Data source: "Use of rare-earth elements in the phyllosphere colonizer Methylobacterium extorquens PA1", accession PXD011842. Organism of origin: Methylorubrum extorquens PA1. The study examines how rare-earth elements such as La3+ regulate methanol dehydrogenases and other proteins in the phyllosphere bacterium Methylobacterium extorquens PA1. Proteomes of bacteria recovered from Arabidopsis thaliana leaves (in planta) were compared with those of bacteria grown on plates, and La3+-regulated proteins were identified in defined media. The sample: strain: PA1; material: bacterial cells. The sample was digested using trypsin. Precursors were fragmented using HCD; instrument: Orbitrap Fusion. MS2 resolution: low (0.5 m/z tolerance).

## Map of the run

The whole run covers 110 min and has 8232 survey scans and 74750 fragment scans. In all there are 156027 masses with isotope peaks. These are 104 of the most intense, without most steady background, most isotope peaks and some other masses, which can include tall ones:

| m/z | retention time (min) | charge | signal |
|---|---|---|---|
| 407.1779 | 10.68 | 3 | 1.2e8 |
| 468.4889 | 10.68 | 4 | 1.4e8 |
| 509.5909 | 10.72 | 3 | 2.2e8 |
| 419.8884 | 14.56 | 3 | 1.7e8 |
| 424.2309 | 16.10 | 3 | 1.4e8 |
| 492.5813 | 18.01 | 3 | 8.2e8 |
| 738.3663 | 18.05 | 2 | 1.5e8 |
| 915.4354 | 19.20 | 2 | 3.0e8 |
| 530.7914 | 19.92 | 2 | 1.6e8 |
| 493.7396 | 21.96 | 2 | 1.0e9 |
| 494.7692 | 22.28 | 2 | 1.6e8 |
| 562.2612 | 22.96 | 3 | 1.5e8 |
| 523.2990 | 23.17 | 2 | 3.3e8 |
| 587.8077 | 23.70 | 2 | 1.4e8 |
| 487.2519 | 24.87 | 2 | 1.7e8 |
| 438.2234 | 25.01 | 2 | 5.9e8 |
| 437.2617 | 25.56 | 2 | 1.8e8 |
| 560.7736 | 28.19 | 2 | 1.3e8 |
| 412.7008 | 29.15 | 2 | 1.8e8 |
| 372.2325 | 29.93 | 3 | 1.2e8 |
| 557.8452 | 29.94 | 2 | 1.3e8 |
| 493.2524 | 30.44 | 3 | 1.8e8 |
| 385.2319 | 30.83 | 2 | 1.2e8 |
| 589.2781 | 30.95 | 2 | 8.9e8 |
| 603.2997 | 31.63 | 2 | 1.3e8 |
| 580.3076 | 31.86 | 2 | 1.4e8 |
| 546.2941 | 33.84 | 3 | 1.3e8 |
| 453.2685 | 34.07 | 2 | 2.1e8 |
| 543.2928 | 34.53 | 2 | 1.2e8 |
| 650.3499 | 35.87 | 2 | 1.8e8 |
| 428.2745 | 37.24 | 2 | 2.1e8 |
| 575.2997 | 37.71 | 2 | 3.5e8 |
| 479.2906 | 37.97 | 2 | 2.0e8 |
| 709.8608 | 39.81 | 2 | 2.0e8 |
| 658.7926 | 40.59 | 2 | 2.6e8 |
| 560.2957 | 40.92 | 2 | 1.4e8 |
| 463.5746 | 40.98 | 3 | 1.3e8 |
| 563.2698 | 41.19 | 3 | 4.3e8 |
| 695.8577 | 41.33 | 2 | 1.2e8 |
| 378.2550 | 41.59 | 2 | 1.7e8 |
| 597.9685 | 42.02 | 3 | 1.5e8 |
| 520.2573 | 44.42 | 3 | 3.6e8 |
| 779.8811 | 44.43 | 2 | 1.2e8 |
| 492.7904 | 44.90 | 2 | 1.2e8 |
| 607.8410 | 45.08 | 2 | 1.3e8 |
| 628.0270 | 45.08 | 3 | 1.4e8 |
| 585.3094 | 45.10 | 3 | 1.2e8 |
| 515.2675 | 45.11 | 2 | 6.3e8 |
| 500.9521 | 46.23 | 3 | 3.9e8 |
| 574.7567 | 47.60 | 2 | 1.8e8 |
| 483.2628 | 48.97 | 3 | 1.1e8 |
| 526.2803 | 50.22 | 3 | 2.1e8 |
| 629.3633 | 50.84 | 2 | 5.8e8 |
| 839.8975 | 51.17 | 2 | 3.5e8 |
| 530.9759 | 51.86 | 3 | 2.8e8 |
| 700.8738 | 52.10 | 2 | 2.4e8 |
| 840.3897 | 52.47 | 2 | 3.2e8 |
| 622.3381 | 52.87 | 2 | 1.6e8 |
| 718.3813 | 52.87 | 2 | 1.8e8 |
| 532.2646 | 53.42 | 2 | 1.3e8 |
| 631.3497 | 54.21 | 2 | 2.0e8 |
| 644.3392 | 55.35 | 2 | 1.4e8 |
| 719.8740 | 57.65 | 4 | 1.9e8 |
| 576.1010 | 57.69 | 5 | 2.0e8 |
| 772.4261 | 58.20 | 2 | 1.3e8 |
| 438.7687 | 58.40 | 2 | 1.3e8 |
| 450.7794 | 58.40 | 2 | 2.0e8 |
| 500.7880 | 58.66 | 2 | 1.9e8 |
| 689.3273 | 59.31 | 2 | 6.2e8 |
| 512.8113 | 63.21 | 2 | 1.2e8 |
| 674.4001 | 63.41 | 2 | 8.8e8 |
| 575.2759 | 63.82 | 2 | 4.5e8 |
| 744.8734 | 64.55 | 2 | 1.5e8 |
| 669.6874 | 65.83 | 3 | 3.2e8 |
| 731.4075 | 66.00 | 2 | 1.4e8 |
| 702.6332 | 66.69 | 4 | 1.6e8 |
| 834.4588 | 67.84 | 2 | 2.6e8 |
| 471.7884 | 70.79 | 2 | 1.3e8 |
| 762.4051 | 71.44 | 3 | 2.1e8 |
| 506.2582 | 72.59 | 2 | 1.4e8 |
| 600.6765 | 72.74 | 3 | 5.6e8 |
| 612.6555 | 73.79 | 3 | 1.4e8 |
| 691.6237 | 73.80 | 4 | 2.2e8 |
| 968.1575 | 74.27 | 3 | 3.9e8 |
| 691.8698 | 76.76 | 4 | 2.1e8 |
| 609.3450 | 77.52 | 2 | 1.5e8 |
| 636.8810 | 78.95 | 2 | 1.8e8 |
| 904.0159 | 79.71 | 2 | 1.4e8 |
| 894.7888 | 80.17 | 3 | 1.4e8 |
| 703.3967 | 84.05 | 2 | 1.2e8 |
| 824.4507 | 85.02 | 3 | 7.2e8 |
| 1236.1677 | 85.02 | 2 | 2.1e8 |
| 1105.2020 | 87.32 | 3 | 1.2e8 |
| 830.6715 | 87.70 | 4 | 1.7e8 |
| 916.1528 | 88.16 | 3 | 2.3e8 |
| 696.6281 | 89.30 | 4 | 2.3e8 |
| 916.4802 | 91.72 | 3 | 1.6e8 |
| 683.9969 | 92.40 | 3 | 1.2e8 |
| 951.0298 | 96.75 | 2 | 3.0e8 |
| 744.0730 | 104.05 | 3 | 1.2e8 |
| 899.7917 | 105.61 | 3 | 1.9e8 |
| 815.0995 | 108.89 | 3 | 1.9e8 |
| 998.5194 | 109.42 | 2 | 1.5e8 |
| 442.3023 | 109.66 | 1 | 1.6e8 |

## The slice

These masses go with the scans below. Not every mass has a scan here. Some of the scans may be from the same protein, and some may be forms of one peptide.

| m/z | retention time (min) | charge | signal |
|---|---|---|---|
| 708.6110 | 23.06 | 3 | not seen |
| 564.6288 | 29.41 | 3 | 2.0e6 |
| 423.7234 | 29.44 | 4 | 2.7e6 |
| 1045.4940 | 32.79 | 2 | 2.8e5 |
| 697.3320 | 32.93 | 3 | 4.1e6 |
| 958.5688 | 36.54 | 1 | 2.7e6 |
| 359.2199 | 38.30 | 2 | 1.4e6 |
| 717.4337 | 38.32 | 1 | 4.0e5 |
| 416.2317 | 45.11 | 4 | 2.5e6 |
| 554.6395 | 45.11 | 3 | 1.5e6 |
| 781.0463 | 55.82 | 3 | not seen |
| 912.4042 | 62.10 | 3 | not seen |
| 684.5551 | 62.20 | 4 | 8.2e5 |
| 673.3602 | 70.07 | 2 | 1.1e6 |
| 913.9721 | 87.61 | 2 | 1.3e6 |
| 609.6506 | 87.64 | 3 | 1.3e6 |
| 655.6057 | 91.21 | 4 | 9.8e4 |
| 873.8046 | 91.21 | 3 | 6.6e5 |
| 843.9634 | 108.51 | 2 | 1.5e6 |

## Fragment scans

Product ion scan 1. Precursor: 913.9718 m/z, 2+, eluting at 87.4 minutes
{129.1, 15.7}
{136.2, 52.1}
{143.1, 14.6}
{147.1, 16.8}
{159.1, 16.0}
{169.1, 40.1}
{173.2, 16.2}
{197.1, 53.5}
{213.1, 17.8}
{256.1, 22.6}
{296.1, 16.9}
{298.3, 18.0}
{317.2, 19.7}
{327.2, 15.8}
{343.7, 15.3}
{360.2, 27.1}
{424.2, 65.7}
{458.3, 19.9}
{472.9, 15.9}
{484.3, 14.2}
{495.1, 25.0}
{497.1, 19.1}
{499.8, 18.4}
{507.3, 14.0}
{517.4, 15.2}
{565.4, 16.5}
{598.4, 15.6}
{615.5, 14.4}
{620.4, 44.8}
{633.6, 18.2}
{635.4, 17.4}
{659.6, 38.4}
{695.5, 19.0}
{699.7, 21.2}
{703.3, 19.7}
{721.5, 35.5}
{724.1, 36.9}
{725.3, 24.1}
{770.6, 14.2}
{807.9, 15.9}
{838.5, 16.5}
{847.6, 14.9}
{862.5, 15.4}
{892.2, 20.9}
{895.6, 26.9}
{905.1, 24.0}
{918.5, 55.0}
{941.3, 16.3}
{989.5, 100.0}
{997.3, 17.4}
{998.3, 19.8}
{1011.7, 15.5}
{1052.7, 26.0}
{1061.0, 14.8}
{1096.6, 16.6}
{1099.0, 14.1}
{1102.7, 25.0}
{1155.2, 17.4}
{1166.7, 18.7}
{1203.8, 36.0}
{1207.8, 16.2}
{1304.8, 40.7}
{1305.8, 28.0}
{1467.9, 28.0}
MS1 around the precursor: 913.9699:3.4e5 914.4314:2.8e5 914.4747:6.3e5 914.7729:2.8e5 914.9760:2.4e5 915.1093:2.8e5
Ions assigned:
129.1: y1-H2O
136.2: immonium Y
147.1: y1
169.1: a2
197.1: b2
317.2: y3
360.2: b3
517.4: y5
659.6: y7
838.5: b7
905.1: precursor-H2O(2+)
918.5: y10
989.5: y11
1102.7: y12
1203.8: y13
1304.8: y14
1305.8: y14 isotope
1467.9: y15
Proposed peptides:
* VPYYTTLAGAMAAAEGIK (confidence 0.99)

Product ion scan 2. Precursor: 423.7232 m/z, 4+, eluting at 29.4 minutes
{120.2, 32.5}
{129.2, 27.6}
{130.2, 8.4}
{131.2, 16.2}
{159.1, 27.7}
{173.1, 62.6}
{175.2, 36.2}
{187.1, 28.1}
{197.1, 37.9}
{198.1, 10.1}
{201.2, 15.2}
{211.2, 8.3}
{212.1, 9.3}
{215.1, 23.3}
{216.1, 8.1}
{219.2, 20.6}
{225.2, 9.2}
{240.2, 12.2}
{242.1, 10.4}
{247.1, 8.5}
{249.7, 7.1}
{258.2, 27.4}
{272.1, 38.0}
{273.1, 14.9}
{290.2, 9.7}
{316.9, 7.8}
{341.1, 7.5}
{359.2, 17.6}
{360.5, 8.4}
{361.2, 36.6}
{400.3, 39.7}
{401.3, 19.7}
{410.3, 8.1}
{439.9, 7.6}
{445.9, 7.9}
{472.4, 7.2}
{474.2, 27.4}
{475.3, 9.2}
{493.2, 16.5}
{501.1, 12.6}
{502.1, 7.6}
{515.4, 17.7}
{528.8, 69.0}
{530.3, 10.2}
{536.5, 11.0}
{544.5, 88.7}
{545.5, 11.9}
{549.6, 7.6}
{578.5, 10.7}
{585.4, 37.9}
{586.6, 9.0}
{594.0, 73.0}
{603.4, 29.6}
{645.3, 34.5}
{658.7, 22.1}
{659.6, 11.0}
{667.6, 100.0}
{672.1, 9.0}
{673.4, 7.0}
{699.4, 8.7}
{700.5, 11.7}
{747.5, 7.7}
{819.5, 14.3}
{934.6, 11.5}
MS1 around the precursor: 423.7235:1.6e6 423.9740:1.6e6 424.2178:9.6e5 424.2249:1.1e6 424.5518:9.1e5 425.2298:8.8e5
Ions assigned:
120.2: immonium F
159.1: b2
175.2: y1
242.1: b3-H2O
258.2: y4(2+)
272.1: y2
341.1: b4-H2O
359.2: b4
400.3: y3
515.4: y4
544.5: y9(2+)
594.0: y10(2+)
667.6: y11(2+)
Proposed peptides:
* TGTVFVSVRDDDKPR (confidence 0.99)

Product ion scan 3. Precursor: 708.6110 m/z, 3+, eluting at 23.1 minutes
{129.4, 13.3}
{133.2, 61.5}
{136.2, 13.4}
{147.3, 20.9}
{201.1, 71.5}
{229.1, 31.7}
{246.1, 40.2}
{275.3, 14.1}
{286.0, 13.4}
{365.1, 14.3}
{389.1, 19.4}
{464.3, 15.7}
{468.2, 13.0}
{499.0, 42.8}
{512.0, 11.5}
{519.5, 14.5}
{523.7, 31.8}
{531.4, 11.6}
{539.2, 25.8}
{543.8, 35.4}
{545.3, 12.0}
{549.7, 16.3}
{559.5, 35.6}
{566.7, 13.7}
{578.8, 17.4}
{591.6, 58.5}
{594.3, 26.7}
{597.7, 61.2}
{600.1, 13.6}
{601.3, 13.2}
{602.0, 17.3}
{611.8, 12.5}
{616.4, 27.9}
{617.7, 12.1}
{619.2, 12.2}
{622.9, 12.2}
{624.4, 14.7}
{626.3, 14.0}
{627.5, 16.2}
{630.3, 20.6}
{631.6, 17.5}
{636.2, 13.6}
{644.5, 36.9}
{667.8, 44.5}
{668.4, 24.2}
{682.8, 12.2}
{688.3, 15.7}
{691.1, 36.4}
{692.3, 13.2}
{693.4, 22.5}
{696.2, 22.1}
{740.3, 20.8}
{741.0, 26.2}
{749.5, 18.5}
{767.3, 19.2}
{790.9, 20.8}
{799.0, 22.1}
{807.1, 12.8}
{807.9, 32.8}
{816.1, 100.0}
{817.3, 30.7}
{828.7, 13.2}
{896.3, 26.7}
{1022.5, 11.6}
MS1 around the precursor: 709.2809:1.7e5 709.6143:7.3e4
Ions assigned: none
Proposed peptides: no peptide assigned

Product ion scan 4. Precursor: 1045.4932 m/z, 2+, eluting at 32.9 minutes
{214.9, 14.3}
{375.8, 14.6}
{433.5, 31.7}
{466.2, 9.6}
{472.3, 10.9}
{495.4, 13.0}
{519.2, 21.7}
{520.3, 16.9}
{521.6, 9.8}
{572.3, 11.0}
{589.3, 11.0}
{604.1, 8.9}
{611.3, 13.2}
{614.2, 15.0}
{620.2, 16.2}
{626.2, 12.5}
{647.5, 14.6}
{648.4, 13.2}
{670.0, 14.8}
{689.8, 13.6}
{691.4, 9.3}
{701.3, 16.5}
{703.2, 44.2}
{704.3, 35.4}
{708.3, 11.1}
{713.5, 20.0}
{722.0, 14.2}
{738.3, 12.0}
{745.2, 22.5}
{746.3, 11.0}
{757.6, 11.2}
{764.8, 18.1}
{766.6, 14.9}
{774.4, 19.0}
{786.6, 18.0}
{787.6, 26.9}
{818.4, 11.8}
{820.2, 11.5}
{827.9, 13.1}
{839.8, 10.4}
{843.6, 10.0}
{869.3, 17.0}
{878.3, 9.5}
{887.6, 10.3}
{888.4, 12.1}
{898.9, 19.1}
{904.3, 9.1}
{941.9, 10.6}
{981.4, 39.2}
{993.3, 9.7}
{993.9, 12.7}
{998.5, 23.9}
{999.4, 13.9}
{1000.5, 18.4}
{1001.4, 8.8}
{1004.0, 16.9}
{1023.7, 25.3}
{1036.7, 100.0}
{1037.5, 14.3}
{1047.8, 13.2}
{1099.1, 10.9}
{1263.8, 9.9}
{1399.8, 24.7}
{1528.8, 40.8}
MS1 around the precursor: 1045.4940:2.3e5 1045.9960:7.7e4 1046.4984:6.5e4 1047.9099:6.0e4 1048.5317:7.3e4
Ions assigned:
433.5: b3
519.2: y4
572.3: y5-H2O
691.4: y6
786.6: b14(2+)
998.5: y9-H2O
999.4: y9-H2O isotope
1036.7: precursor-H2O(2+)
1263.8: y11
1399.8: b12
1528.8: y14
Proposed peptides:
* IYREPPASC(cam)PVETAPSC(cam)R (confidence 0.90)

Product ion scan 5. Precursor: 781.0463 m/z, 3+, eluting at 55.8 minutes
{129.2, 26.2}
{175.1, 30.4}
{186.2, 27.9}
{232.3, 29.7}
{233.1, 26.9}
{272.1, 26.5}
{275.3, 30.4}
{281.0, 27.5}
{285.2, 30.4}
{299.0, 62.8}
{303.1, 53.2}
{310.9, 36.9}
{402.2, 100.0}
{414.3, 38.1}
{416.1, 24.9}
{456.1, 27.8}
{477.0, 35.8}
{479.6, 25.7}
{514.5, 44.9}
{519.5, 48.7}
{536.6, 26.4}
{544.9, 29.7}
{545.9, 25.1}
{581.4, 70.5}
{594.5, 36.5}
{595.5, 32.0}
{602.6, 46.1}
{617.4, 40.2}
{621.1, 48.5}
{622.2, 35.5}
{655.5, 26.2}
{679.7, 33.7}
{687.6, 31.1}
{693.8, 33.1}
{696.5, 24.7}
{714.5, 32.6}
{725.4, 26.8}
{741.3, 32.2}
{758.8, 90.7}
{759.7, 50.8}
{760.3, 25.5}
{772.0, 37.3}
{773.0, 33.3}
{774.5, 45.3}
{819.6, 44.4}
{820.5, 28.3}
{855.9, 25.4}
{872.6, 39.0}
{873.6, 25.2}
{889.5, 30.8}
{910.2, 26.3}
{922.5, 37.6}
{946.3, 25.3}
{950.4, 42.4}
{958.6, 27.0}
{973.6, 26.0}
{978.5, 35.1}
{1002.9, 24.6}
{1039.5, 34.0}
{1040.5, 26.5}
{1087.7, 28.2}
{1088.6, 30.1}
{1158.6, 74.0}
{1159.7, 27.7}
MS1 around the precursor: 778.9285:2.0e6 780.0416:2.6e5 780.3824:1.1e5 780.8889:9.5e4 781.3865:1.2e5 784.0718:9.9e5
Ions assigned: none
Proposed peptides: unknown

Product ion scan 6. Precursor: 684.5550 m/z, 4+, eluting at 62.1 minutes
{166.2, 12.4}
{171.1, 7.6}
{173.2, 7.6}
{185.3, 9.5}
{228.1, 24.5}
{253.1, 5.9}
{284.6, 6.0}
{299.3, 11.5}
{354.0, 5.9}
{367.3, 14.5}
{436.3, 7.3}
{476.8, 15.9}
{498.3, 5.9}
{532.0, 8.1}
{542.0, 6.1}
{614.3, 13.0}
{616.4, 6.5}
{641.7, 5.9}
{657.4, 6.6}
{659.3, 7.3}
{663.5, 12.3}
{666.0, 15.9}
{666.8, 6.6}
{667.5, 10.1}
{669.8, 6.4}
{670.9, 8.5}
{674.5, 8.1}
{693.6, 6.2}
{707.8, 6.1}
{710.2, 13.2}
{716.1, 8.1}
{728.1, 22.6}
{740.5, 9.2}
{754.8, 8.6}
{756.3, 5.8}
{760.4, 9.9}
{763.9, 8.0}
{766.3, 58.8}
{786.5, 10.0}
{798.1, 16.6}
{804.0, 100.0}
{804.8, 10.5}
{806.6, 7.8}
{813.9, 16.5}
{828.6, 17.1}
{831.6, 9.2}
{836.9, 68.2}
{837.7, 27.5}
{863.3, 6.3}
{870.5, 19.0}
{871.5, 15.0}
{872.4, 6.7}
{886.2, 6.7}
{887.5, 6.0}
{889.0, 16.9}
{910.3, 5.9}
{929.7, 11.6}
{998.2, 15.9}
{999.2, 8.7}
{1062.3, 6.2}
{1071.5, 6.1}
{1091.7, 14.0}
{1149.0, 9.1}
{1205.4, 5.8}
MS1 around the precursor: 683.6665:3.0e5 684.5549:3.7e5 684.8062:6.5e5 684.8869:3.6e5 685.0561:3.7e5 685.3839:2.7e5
Ions assigned:
166.2: y2(2+)
228.1: b3
299.3: a4
476.8: y7(2+)
532.0: b11-H2O(2+)
666.0: y15(3+)
670.9: y10(2+)
754.8: y11-H2O(2+)
763.9: y11(2+)
766.3: y18(3+)
804.0: y19(3+)
828.6: y12(2+)
836.9: y20(3+)
886.2: y13(2+)
889.0: y22(3+)
929.7: y14(2+)
998.2: y15(2+)
1205.4: y19(2+)
Proposed peptides:
* AGVVLDGEHSDEWSWDYAEEERR (confidence 0.99)

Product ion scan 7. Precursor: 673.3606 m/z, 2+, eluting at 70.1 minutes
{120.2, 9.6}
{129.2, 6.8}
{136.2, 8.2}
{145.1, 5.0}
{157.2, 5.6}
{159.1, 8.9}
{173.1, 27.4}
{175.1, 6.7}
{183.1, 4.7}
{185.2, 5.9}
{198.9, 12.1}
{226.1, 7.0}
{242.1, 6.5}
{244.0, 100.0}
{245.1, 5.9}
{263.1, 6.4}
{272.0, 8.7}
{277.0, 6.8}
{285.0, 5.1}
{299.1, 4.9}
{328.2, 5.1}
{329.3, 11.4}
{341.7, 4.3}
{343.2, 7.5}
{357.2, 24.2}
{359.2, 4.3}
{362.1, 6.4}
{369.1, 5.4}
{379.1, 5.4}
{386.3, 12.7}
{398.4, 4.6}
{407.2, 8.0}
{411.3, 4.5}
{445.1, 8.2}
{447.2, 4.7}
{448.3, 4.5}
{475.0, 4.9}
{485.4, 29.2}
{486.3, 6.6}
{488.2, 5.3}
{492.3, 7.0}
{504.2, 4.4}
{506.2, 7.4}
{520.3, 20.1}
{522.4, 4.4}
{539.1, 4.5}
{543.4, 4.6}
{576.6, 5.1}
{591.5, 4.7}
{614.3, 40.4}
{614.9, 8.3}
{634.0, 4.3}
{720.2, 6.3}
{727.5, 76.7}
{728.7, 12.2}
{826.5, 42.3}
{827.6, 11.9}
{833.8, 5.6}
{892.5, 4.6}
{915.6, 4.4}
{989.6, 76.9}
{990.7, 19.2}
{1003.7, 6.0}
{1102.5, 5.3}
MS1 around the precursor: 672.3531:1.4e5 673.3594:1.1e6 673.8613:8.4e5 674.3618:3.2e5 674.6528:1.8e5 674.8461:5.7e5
Ions assigned:
136.2: immonium Y
145.1: a2
157.2: y1-H2O
173.1: b2
175.1: y1
226.1: b3-H2O
244.0: b3
329.3: a4
357.2: b4
386.3: y3
485.4: y4
486.3: y4 isotope
492.3: a5
520.3: b5
614.3: y5
727.5: y6
728.7: y6 isotope
826.5: y7
827.6: y7 isotope
989.6: y8
990.7: y8 isotope
Proposed peptides:
* DGAIYVLEVNPR (confidence 0.99)

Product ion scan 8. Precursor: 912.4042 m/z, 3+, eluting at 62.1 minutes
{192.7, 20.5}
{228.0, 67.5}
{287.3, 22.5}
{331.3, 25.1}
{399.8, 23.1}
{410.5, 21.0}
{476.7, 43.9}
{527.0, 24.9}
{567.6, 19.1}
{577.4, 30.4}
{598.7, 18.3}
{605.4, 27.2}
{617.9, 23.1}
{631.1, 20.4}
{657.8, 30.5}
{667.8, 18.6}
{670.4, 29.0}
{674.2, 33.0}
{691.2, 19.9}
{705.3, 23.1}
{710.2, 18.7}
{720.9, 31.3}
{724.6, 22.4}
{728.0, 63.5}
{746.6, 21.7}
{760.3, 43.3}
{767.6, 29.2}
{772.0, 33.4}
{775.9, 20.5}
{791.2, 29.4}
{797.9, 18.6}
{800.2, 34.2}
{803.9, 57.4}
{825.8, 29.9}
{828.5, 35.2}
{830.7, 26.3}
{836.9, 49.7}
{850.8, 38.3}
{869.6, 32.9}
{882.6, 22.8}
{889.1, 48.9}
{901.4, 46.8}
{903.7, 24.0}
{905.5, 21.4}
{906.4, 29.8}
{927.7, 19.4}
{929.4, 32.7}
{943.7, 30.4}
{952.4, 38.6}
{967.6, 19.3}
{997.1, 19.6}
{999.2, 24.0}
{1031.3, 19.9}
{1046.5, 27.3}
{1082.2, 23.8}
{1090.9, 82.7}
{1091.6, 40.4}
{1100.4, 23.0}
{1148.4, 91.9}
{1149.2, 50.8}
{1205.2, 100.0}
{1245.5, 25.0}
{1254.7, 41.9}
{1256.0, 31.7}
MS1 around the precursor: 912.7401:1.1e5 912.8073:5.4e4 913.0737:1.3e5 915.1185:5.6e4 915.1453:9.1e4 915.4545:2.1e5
The same neutral mass as scan 6, in a different charge state and at about the same time. The peaks in common include that scan's b3, y7(2+), y12(2+), y14(2+), y19(2+), y19(3+), y20(3+) and y22(3+).
Ions assigned:
228.0: b3
331.3: y2
476.7: y7(2+)
605.4: b12(2+)
728.0: y17(3+)
803.9: y19(3+)
828.5: y12(2+)
836.9: y20(3+)
889.1: y22(3+)
906.4: precursor-H2O(3+)
929.4: y14(2+)
952.4: y7
1090.9: y17(2+)
1148.4: y18(2+)
1205.2: y19(2+)
1254.7: y20(2+)
Proposed peptides:
* AGVVLDGEHSDEWSWDYAEEERR (confidence 0.90)

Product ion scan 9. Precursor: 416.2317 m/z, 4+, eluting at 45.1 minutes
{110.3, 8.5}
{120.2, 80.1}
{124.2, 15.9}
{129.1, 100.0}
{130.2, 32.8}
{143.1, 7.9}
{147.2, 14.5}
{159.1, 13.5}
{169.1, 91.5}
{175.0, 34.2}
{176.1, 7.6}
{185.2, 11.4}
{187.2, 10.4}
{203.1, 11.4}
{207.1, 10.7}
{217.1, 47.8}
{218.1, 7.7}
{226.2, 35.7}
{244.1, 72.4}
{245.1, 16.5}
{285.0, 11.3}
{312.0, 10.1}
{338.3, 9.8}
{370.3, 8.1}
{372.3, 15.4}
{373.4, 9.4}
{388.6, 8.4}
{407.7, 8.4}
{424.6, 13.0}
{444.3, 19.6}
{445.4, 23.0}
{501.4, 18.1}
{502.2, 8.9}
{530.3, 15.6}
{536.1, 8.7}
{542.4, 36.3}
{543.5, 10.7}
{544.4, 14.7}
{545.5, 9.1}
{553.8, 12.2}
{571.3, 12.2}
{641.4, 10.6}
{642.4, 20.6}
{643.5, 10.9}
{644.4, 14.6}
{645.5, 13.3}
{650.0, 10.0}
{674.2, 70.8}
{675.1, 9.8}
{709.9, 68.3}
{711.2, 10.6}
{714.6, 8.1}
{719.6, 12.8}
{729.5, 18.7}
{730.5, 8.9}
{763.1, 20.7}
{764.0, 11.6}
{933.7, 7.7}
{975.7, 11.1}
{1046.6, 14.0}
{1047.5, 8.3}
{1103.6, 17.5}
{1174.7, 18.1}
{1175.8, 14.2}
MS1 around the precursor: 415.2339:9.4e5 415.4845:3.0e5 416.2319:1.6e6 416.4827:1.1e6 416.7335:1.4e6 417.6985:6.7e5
Ions assigned:
120.2: immonium F
129.1: y1-H2O
147.2: y1
217.1: a2
226.2: y2-H2O
244.1: y2
372.3: y3
388.6: y7(2+)
542.4: y5
543.5: y5 isotope
674.2: y12(2+)
709.9: b13(2+) or y13(2+)
Proposed peptides:
* IMAGERLDSFGLKPK (confidence 0.99)

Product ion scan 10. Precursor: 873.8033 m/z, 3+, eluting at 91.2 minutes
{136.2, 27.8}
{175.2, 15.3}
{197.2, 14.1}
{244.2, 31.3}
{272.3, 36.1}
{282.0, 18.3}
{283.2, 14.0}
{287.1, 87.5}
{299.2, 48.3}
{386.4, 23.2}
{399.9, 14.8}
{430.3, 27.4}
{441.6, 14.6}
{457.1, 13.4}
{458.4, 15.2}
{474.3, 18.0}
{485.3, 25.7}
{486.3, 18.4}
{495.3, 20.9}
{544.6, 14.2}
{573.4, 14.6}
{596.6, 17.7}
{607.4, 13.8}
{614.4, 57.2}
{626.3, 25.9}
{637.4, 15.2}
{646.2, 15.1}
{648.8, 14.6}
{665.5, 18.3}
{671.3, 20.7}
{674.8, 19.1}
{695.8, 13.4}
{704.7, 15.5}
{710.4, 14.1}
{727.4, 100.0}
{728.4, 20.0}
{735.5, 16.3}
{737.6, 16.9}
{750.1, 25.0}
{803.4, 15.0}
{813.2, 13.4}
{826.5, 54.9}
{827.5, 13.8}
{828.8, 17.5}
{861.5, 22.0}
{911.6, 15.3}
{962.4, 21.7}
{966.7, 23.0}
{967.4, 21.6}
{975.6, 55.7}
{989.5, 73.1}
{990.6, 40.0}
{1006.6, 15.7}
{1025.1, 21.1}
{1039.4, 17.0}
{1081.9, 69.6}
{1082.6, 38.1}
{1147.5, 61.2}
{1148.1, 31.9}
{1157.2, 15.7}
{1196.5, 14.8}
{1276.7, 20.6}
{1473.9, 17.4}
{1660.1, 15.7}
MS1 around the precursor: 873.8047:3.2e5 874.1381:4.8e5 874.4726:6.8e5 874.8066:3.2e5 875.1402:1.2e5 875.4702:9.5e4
Compared with scan 7, the neutral mass is about 1273.68 Da heavier. Recurring here: scan 7's y1, y3, y4, y5, y6, y7 and y8.
Ions assigned:
136.2: immonium Y
175.2: y1
272.3: y2
299.2: a4
386.4: y3
430.3: a5
458.4: b5
485.3: y4
495.3: y8(2+)
614.4: y5
671.3: b7
695.8: b13(2+)
710.4: y6-NH3
727.4: y6
728.4: y6 isotope
737.6: y13(2+)
826.5: y7
827.5: y7 isotope
962.4: b9
989.5: y8
990.6: y8 isotope
1081.9: y19(2+)
1147.5: y20(2+)
1473.9: y13
Proposed peptides:
* VGGLMNVQYAIKDGAIYVLEVNPR (confidence 0.99)

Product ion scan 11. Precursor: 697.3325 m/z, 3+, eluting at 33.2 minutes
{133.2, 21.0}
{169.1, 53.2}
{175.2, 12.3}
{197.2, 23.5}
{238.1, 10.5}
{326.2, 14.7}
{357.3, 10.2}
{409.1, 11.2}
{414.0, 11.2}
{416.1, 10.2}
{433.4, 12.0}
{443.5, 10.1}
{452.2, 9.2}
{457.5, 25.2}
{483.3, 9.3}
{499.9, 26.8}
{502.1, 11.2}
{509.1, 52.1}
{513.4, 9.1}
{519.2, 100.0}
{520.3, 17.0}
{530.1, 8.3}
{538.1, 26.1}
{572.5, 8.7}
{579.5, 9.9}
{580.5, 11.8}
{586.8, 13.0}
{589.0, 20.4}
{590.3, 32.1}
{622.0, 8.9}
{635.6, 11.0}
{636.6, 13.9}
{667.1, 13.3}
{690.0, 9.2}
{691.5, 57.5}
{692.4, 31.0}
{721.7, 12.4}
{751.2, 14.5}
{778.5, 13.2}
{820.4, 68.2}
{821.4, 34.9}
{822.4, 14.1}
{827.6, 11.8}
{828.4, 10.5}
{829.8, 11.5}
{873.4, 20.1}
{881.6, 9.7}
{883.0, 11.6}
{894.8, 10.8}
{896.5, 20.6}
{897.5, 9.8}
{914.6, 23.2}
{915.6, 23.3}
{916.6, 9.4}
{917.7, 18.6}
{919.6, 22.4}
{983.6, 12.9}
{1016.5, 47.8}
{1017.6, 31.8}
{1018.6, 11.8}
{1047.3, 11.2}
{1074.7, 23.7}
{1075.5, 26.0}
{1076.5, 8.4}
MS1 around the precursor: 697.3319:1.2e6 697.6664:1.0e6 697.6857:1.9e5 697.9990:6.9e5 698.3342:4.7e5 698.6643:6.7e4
Same neutral mass as scan 4, at another charge and at about the same time. Shared peaks include scan 4's b3, y4 and y6.
Ions assigned:
175.2: y1
433.4: b3
509.1: y9(2+)
519.2: y4
520.3: y4 isotope
538.1: b9(2+)
589.0: y10(2+)
590.3: y5
691.5: y6
692.4: y6 isotope
751.2: b13(2+)
820.4: y7
821.4: y7 isotope
827.6: b7
829.8: y15(2+)
896.5: b8-H2O
897.5: b8-H2O isotope
914.6: b8
919.6: y8
1016.5: y9
1017.6: y9 isotope
1074.7: b9
Proposed peptides:
* IYREPPASC(cam)PVETAPSC(cam)R (confidence 0.99)

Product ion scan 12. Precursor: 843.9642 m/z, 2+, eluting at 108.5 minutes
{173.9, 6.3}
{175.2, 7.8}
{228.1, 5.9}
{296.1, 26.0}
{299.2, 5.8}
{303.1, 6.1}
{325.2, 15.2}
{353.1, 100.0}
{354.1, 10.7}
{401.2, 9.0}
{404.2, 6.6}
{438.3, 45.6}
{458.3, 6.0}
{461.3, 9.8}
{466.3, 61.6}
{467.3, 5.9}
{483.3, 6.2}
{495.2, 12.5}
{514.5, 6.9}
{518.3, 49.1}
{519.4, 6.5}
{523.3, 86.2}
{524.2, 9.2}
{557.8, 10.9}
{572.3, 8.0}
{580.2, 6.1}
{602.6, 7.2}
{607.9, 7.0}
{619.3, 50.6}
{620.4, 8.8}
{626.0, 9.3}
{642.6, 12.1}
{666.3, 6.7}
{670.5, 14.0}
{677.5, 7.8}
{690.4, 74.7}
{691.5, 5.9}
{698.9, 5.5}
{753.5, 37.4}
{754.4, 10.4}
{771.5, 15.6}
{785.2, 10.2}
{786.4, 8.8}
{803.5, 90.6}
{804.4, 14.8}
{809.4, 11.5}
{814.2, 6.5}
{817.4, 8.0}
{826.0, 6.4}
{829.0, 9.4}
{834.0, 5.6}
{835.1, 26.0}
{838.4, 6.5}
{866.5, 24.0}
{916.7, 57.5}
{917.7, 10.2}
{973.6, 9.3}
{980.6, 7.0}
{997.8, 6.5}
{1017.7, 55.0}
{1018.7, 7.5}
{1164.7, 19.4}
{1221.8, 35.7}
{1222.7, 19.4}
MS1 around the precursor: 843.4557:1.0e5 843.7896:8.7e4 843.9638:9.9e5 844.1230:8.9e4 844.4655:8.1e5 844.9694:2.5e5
Ions assigned:
175.2: y1
296.1: b3
303.1: y2
325.2: a4
353.1: b4
354.1: b4 isotope
404.2: y3
438.3: a5
461.3: y4
466.3: b5
467.3: b5 isotope
495.2: a6
518.3: y5
519.4: y5 isotope
523.3: b6
524.2: b6 isotope
619.3: y6
620.4: y6 isotope
642.6: a7
670.5: b7
690.4: y7
691.5: y7 isotope
753.5: b8-H2O
754.4: b8-H2O isotope
771.5: b8
803.5: y8
804.4: y8 isotope
835.1: precursor-H2O(2+)
866.5: b9-H2O
916.7: y9
917.7: y9 isotope
980.6: b10-NH3
997.8: b10
1017.7: y10
1018.7: y10 isotope
1164.7: y11
1221.8: y12
1222.7: y12 isotope
Proposed peptides:
* (pyro)-QLAGLGFTILATGGTQR (confidence 0.99)

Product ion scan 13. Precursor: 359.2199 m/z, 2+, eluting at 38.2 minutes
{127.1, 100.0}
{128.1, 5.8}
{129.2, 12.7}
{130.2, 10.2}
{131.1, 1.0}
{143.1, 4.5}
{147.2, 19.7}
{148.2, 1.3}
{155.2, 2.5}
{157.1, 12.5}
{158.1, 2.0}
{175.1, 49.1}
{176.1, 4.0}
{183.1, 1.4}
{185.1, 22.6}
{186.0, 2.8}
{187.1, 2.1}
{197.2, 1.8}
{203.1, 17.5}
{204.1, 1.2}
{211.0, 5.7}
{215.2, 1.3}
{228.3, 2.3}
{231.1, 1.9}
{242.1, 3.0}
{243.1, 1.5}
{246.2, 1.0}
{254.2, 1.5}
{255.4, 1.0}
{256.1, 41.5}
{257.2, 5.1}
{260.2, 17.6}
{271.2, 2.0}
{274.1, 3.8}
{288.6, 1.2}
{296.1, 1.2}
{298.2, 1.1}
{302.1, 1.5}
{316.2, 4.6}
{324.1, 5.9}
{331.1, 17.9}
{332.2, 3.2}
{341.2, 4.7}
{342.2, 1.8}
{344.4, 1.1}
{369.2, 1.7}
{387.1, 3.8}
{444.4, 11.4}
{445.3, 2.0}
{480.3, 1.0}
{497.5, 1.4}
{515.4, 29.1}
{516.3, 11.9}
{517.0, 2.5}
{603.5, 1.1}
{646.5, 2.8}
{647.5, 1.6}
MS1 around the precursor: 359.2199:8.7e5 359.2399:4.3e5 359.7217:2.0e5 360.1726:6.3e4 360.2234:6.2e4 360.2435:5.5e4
Ions assigned:
129.2: y1-H2O
147.2: y1
175.1: a2
185.1: b2-H2O
203.1: b2
242.1: y2-H2O
256.1: b3-H2O
260.2: y2
274.1: b3
331.1: y3
387.1: b4
444.4: y4
445.3: y4 isotope
515.4: y5
516.3: y5 isotope
646.5: y6
Proposed peptides:
* AMALALK (confidence 0.99)

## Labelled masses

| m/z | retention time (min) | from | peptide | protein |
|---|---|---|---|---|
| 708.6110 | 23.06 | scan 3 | no label | - |
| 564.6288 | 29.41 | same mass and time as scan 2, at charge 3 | TGTVFVSVRDDDKPR | carB |
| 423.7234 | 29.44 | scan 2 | TGTVFVSVRDDDKPR | carB |
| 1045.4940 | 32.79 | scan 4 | IYREPPASC(cam)PVETAPSC(cam)R | Uncharacterized protein (A0AAX3WL47) |
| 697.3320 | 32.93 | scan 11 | IYREPPASC(cam)PVETAPSC(cam)R | Uncharacterized protein (A0AAX3WL47) |
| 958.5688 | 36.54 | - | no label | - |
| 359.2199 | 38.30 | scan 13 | AMALALK | carB |
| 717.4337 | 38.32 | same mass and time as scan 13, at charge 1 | AMALALK | carB |
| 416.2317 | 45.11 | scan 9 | IMAGERLDSFGLKPK | carB |
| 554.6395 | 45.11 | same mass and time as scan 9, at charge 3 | IMAGERLDSFGLKPK | carB |
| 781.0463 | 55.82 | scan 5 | no label | - |
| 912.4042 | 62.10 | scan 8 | AGVVLDGEHSDEWSWDYAEEERR | Uncharacterized protein (A0AAX3WL47) |
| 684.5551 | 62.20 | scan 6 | AGVVLDGEHSDEWSWDYAEEERR | Uncharacterized protein (A0AAX3WL47) |
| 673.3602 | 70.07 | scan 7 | DGAIYVLEVNPR | carB |
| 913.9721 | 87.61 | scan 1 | VPYYTTLAGAMAAAEGIK | carB |
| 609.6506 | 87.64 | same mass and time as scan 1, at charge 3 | VPYYTTLAGAMAAAEGIK | carB |
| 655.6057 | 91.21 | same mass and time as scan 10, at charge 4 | VGGLMNVQYAIKDGAIYVLEVNPR | carB |
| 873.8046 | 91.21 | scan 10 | VGGLMNVQYAIKDGAIYVLEVNPR | carB |
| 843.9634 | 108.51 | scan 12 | (pyro)-QLAGLGFTILATGGTQR | carB |

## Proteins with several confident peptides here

- Scans 1, 2, 7, 9, 10, 12 and 13: 7 peptides of Carbamoyl phosphate synthase large chain (carB, A0AAX3WIG1, Methylorubrum extorquens). These scans cover residues 900-930, 953-967, 1026-1040, 1047-1063 and 1122-1139 of its 1157 residues.
- Scans 4, 6, 8 and 11: 2 peptides of Uncharacterized protein (KEC54_06745, A0AAX3WL47, Methylorubrum extorquens). These scans cover residues 53-75 and 89-106 of its 110 residues.